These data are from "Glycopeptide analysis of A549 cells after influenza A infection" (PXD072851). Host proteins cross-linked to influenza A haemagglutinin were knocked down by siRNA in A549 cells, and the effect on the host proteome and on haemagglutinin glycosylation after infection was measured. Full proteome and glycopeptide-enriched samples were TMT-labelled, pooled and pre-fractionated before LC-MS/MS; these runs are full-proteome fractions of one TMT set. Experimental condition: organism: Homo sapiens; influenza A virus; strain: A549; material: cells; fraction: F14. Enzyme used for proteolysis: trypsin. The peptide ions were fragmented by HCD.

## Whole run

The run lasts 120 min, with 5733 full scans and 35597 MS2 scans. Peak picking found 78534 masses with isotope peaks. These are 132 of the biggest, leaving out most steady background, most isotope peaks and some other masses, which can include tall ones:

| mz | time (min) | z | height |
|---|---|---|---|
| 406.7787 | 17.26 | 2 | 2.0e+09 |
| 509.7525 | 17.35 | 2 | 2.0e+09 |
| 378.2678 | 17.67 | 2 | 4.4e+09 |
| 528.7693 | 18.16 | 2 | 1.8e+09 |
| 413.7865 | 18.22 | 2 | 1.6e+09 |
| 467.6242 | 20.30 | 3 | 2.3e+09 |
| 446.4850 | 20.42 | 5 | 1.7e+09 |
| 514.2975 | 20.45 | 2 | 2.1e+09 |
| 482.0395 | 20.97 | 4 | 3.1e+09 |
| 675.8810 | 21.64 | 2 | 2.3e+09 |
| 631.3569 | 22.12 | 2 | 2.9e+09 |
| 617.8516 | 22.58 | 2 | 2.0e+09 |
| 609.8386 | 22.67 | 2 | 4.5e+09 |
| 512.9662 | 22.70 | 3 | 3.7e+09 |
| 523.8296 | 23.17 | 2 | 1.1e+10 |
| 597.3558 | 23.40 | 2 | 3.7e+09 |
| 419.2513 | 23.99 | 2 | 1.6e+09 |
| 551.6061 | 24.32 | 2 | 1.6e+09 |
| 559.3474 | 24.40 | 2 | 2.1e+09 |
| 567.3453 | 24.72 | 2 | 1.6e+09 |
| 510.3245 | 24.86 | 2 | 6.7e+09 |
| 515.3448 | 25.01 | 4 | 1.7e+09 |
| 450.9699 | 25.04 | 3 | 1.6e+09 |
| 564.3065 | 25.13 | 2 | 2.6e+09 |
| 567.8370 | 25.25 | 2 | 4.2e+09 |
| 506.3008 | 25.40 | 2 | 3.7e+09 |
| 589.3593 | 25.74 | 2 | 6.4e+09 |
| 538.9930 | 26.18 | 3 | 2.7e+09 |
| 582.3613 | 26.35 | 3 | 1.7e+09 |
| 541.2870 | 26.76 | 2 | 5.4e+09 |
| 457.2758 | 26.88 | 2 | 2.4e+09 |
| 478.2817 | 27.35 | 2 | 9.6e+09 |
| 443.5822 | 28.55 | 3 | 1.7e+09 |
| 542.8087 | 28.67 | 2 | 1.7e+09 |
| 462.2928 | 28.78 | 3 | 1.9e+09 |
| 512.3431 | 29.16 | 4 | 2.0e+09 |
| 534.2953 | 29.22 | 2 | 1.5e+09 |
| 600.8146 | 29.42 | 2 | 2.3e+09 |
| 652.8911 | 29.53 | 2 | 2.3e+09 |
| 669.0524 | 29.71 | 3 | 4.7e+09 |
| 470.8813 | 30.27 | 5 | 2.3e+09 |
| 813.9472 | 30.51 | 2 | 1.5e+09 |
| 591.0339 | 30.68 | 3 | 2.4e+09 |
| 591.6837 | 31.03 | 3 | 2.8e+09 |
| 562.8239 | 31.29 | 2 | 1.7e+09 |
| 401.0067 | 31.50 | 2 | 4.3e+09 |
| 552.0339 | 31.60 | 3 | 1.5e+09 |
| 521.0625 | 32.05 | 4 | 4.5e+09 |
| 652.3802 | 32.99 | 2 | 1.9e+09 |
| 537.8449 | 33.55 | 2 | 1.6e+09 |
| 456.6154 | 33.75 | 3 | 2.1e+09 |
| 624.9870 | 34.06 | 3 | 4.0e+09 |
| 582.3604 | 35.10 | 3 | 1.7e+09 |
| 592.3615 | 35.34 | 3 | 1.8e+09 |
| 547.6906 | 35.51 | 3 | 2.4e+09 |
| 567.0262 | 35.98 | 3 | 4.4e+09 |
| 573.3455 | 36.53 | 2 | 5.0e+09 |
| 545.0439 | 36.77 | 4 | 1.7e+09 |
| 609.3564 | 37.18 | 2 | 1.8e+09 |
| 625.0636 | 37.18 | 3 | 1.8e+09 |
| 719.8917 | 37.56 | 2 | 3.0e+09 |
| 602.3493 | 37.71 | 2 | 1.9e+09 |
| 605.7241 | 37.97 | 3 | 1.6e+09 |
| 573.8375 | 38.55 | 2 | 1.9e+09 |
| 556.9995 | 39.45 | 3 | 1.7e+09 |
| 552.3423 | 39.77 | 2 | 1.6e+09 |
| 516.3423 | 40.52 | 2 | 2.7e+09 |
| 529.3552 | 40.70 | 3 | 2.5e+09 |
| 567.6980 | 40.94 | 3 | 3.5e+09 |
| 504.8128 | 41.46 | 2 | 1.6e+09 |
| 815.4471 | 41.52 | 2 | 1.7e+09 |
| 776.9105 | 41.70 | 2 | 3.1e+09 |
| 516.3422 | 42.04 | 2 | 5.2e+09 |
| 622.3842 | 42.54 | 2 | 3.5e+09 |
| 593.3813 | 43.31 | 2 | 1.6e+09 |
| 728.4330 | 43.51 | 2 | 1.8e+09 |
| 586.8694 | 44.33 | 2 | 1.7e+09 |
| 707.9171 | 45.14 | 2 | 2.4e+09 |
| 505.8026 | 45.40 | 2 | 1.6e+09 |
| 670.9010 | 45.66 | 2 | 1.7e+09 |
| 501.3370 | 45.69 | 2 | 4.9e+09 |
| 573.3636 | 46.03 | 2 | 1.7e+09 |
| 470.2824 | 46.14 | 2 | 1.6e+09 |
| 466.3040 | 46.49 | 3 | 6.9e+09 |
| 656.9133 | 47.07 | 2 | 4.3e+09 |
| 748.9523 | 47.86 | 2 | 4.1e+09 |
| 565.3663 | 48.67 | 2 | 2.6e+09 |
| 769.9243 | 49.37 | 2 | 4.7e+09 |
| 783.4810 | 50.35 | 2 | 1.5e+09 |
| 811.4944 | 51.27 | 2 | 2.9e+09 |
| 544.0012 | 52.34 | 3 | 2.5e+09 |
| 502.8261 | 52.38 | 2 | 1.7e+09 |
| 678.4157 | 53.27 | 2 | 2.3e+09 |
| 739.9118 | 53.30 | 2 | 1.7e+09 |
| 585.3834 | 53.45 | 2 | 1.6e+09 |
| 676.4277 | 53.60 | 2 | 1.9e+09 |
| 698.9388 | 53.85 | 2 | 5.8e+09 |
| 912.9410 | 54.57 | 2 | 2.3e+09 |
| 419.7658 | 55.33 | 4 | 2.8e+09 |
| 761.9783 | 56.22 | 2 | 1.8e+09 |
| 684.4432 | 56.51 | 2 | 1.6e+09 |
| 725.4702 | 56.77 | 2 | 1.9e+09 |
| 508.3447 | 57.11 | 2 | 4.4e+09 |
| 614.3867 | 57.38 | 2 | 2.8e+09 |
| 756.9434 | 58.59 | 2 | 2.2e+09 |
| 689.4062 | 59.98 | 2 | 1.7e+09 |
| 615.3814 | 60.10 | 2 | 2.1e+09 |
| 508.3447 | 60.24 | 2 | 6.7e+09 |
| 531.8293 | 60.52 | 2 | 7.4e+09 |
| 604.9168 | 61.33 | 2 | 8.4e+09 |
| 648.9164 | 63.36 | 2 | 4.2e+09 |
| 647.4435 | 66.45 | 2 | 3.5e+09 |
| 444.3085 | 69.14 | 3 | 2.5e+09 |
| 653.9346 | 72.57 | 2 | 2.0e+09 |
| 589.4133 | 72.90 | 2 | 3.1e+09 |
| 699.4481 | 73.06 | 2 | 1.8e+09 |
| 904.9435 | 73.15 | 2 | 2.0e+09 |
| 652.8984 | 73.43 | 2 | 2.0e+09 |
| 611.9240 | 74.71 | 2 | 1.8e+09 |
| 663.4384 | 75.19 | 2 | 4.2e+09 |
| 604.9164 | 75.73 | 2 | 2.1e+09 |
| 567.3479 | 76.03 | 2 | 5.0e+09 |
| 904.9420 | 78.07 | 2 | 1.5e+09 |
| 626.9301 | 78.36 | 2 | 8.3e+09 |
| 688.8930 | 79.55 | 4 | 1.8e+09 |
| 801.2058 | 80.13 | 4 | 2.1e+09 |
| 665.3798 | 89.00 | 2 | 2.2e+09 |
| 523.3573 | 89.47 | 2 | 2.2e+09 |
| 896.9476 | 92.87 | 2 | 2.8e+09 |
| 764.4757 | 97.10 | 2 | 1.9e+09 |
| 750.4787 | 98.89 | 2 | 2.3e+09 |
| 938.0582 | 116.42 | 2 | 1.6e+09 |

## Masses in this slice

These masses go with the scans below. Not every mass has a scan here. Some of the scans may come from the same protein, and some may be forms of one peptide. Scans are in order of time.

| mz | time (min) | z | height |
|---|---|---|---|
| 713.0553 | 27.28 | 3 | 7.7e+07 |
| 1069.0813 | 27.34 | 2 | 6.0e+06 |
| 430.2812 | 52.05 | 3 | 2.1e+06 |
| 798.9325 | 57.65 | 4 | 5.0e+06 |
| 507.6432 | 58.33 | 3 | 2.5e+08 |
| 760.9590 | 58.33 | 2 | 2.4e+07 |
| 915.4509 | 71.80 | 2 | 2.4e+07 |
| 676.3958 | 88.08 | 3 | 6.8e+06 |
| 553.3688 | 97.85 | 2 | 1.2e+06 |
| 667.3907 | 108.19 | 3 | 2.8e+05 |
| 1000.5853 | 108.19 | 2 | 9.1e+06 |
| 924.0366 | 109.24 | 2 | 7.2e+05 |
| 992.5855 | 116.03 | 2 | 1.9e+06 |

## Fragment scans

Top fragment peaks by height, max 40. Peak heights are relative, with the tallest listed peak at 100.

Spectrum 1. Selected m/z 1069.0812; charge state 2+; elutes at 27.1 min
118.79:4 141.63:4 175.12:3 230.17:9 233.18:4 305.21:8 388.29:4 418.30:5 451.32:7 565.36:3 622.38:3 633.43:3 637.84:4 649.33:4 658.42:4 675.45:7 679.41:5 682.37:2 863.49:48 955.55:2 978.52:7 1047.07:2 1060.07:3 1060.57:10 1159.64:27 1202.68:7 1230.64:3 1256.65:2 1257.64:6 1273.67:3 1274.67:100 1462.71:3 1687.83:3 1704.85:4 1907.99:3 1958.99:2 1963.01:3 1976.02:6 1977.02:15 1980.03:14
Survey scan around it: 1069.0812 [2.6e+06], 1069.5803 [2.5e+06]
ID: (+304.21)-ITRPGNTDDPSGGNK(+304.21) (confidence 0.99)
Source protein: Heterogeneous nuclear ribonucleoprotein L-like (HNRNPLL, Q8WVV9)
Identified fragments: 305.21: intact tag | 418.30: b1+ | 451.32: y1+ | 565.36: y2+ | 622.38: y3+ | 637.84: b9++ | 658.42: b3-NH3+ | 675.45: b3+ | 679.41: y4+ | 863.49: y6+ | 978.52: y7+ | 1060.07: prec-H2O++ | 1060.57: prec-NH3++ | 1159.64: b8+ | 1256.65: b9-H2O+ | 1257.64: b9-NH3+ | 1274.67: b9+ | 1462.71: y12+

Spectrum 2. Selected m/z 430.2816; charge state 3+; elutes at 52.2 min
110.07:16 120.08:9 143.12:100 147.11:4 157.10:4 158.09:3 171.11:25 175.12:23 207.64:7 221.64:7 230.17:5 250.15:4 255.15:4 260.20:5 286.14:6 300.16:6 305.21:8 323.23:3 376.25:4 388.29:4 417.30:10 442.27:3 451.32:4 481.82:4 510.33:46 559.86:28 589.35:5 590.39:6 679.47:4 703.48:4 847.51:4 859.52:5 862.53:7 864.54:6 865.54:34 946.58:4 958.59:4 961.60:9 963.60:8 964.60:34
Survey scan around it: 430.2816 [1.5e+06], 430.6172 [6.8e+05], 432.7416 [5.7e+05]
ID: GLVGEIIK(+304.21)R (confidence 0.99)
Source protein: Nucleoside diphosphate kinase A (NME1, P15531) (or a close relative)
Identified fragments: 143.12: a2+ | 157.10: int. VG | 158.09: y1-NH3+ | 171.11: b2+ | 175.12: y1+ | 286.14: int. VGE | 300.16: int. GEI | 305.21: intact tag | 417.30: y4++ | 481.82: y5++ | 510.33: y6++ | 559.86: y7++ | 590.39: y2-NH3+ | 703.48: y3-NH3+

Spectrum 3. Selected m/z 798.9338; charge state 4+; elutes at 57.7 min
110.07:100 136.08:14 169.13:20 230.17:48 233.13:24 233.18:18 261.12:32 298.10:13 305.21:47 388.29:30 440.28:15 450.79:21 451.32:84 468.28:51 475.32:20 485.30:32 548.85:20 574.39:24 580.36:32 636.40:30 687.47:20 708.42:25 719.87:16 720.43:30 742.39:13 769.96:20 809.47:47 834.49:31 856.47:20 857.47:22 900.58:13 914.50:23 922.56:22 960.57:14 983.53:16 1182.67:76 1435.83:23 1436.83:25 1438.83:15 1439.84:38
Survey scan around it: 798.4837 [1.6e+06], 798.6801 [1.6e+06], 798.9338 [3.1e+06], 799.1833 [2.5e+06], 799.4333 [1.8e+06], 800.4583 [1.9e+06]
ID: not identified

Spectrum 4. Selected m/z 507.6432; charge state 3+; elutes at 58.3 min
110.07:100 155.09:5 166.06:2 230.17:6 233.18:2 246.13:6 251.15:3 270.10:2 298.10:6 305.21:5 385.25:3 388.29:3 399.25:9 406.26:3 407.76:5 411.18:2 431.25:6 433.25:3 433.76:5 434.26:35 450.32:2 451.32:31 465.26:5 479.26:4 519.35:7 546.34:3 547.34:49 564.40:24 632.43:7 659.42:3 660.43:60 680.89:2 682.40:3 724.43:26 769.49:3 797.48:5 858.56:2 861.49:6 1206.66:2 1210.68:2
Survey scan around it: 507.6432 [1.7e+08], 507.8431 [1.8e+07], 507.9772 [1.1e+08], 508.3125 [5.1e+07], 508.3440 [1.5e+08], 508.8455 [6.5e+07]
ID: (+304.21)-EILHC(+57.02)LK(+304.21) (confidence 0.99)
Source protein: RNA cytosine C(5)-methyltransferase NSUN2 (NSUN2, Q08J23)
Identified fragments: 110.07: imm. H | 251.15: int. LH | 270.10: int. HC(+57.02)-CO | 298.10: int. HC(+57.02) | 305.21: intact tag | 399.25: b4++ | 406.26: a1+ | 411.18: int. LHC(+57.02) | 431.25: y4++ | 434.26: b1+ | 451.32: y1+ | 479.26: b5++ | 519.35: a2+ | 547.34: b2+ | 564.40: y2+ | 632.43: a3+ | 660.43: b3+ | 724.43: y3+ | 769.49: a4+ | 797.48: b4+ | 861.49: y4+

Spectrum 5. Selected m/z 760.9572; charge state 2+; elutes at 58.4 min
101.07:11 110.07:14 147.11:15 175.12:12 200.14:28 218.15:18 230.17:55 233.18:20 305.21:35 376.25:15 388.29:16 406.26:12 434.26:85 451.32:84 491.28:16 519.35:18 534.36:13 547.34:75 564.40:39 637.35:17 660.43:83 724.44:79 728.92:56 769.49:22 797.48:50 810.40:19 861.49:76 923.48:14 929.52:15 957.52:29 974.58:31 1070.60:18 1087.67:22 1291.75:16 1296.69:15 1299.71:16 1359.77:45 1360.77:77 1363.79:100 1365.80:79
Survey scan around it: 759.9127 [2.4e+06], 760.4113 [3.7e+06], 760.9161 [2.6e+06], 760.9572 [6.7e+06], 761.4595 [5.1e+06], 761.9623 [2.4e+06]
The same neutral mass as scan 4, at another charge and at about the same time. The peaks in common include scan 4's b1+, b2+, b3+, b4+, y1+, y2+, y3+ and y4+.
ID: (+304.21)-EILHC(+57.02)LK(+304.21) (confidence 0.99)
Source protein: RNA cytosine C(5)-methyltransferase NSUN2 (NSUN2, Q08J23)
Identified fragments: 110.07: imm. H | 305.21: intact tag | 406.26: a1+ | 434.26: b1+ | 451.32: y1+ | 519.35: a2+ | 547.34: b2+ | 564.40: y2+ | 660.43: b3+ | 724.44: y3+ | 769.49: a4+ | 797.48: b4+ | 861.49: y4+ | 929.52: a5+ | 957.52: b5+ | 974.58: y5+ | 1070.60: b6+ | 1087.67: y6+

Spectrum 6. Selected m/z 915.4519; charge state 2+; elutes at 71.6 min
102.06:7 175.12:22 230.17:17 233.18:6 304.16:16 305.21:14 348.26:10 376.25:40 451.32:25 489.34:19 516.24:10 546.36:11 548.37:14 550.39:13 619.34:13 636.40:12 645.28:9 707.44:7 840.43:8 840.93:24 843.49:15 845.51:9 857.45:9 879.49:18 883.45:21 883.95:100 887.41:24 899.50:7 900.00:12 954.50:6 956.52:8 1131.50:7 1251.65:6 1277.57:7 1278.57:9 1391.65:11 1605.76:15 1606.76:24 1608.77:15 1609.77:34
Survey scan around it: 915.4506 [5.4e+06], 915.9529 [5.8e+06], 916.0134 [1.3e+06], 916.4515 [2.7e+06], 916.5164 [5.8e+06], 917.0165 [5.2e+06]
ID: (+304.21)-ALFAGDIEEM(+15.99)EER (confidence 0.99)
Source protein: Zinc phosphodiesterase ELAC protein 2 (ELAC2, Q9BQ52)
Identified fragments: 102.06: imm. E | 175.12: y1+ | 304.16: y2+ | 305.21: intact tag | 348.26: a1+ | 376.25: b1+ | 489.34: b2+ | 516.24: y4-CH4SO+ | 636.40: b3+ | 645.28: y5-CH4SO+ | 707.44: b4+ | 879.49: b6+ | 883.45: prec-CH4SO++ | 887.41: y7-CH4SO+ | 1277.57: y11-CH4SO+ | 1278.57: y11-CH4SO+ M+1

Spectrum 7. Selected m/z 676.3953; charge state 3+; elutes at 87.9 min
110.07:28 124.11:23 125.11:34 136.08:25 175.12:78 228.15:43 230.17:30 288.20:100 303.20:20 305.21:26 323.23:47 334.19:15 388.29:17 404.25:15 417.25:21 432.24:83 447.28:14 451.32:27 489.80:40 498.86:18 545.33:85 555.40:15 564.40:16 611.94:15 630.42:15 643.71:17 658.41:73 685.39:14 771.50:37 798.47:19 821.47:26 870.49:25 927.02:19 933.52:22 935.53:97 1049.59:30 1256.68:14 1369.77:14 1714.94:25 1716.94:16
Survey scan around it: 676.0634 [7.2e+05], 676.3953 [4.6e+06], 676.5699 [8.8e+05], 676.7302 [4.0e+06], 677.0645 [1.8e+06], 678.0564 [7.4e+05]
ID: not identified

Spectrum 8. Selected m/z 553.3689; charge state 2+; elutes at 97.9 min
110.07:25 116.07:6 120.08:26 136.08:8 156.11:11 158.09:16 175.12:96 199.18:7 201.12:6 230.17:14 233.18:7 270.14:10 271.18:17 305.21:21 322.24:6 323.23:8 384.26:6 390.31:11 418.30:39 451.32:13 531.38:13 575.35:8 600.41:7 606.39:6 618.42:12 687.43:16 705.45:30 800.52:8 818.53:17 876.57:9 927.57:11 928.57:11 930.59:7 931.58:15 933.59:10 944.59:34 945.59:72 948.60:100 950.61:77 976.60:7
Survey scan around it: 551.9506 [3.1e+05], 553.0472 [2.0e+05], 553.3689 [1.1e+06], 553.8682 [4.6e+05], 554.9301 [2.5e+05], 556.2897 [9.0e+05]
ID: (+304.21)-LISSLLR (confidence 0.50); (+304.21)-LLSSLLR (confidence 0.15); (+304.21)-LLSSLIR (confidence 0.15); (+304.21)-ILSSILR (confidence 0.15)
The sequence fits with Ile and with Leu.
Source protein: Zinc phosphodiesterase ELAC protein 2 (ELAC2, Q9BQ52) (or a close relative)
Identified fragments for the first candidate: 158.09: y1-NH3+ | 175.12: y1+ | 271.18: y2-NH3+ | 305.21: intact tag | 384.26: y3-NH3+ | 390.31: a1+ | 418.30: b1+ | 531.38: b2+ | 575.35: y5+ | 600.41: b3-H2O+ | 618.42: b3+ | 687.43: b4-H2O+ | 705.45: b4+ | 800.52: b5-H2O+ | 818.53: b5+

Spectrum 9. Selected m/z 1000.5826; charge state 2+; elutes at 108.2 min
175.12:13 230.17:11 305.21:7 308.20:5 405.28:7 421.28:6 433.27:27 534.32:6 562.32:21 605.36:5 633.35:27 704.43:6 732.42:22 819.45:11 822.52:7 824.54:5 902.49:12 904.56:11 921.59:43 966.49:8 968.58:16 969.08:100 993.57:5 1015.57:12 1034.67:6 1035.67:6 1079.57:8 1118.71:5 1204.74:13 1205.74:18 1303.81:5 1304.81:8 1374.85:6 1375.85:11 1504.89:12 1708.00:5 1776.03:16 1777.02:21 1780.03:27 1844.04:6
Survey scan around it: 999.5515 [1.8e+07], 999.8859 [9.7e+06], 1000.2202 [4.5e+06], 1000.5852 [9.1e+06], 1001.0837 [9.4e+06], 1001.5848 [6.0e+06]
ID: (+304.21)-QEAVSM(+15.99)IPPLLLNVR (confidence 0.99)
Source protein: RNA cytosine C(5)-methyltransferase NSUN2 (NSUN2, Q08J23)
Identified fragments: 175.12: y1+ | 305.21: intact tag | 308.20: int. IPP | 405.28: a1+ | 421.28: int. IPPL | 433.27: b1+ | 534.32: a2+ | 562.32: b2+ | 605.36: a3+ | 633.35: b3+ | 704.43: a4+ | 732.42: b4+ | 819.45: b5+ | 824.54: y7+ | 902.49: b6-CH4SO+ | 904.56: y8-NH3+ | 921.59: y8+ | 966.49: b6+ | 968.58: prec-CH4SO++ | 1015.57: b7-CH4SO+ | 1034.67: y9+ | 1035.67: y9+ M+1 | 1079.57: b7+ | 1204.74: y11-CH4SO+ | 1205.74: y11-CH4SO+ M+1 | 1303.81: y12-CH4SO+ | 1304.81: y12-CH4SO+ M+1 | 1374.85: y13-CH4SO+

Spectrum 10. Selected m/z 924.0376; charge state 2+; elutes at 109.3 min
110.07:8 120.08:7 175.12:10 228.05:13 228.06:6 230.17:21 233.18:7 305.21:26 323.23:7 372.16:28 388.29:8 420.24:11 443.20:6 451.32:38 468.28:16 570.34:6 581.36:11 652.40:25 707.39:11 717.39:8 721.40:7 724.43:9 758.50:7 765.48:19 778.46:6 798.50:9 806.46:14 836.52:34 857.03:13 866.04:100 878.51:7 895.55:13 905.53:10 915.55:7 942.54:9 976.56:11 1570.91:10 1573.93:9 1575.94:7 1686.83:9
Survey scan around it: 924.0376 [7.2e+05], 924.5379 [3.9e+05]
ID: (+304.21)-DSSLVVAFIC(+57.02)K(+304.21) (confidence 0.99)
Source protein: Zinc phosphodiesterase ELAC protein 2 (ELAC2, Q9BQ52)
Identified fragments: 120.08: imm. F | 305.21: intact tag | 420.24: b1+ | 451.32: y1+ | 707.39: b4+ | 724.43: y3+ | 778.46: a5+ | 806.46: b5+ | 905.53: b6+ | 942.54: y5+ | 976.56: b7+

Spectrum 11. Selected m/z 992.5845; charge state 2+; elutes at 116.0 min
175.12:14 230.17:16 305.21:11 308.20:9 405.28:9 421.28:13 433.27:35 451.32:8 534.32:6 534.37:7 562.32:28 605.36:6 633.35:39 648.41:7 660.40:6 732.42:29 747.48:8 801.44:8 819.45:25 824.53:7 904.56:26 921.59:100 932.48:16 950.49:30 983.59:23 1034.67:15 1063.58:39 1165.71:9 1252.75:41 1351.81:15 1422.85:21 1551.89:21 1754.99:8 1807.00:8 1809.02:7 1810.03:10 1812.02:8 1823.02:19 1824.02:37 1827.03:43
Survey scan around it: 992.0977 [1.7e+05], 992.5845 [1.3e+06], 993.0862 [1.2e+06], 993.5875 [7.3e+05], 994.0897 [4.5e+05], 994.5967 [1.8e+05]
Relative to scan 9, the neutral mass is about 16.00 Da lighter. Shared peaks include that scan's b2+, b3+, b4+, b5+, y1+, y7+, y8+ and y9+. Shifted by that mass: that scan's b6+ to 950.49, b7+ to 1063.58.
ID: (+304.21)-QEAVSMIPPLLLNVR (confidence 0.99)
Source protein: RNA cytosine C(5)-methyltransferase NSUN2 (NSUN2, Q08J23)
Identified fragments: 175.12: y1+ | 305.21: intact tag | 308.20: int. IPP | 405.28: a1+ | 421.28: int. IPPL | 433.27: b1+ | 534.32: a2+ | 534.37: int. PPLLL | 562.32: b2+ | 605.36: a3+ | 633.35: b3+ | 648.41: int. PPLLLN | 732.42: b4+ | 801.44: b5-H2O+ | 819.45: b5+ | 824.53: y7+ | 904.56: y8-NH3+ | 921.59: y8+ | 932.48: b6-H2O+ | 950.49: b6+ | 983.59: prec-H2O++ | 1034.67: y9+ | 1063.58: b7+ | 1165.71: y10+ | 1252.75: y11+ | 1351.81: y12+ | 1422.85: y13+ | 1551.89: y14+

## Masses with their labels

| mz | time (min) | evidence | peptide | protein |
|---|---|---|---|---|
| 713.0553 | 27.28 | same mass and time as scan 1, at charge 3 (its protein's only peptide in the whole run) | (+304.21)-ITRPGNTDDPSGGNK(+304.21) | HNRNPLL (rests on one peptide) |
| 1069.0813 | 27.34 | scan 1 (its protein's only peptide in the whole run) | (+304.21)-ITRPGNTDDPSGGNK(+304.21) | HNRNPLL (rests on one peptide) |
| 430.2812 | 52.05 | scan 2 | GLVGEIIK(+304.21)R | NME1 (or a close relative) |
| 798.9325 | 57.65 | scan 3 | unknown | - |
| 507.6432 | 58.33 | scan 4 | (+304.21)-EILHC(+57.02)LK(+304.21) | NSUN2 |
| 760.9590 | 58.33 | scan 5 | (+304.21)-EILHC(+57.02)LK(+304.21) | NSUN2 |
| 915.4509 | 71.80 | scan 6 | (+304.21)-ALFAGDIEEM(+15.99)EER | ELAC2 |
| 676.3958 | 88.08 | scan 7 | unknown | - |
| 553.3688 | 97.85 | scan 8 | (+304.21)-LISSLLR (I or L uncertain) | ELAC2 (or a close relative) |
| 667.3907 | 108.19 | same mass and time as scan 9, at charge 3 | (+304.21)-QEAVSM(+15.99)IPPLLLNVR | NSUN2 |
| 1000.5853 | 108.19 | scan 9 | (+304.21)-QEAVSM(+15.99)IPPLLLNVR | NSUN2 |
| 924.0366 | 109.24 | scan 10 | (+304.21)-DSSLVVAFIC(+57.02)K(+304.21) | ELAC2 |
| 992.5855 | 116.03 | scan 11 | (+304.21)-QEAVSMIPPLLLNVR | NSUN2 |

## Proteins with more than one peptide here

- Scans 4, 5, 9 and 11: 2 peptides of RNA cytosine C(5)-methyltransferase NSUN2 (NSUN2, Q08J23). These scans cover residues 89-95 and 161-175 of its 767 residues.
- Scans 6, 8 and 10: 3 peptides of Zinc phosphodiesterase ELAC protein 2 (ELAC2, Q9BQ52). These scans cover residues 236-246, 624-630 and 769-781 of its 826 residues. 1 of the peptides could also come from a close relative.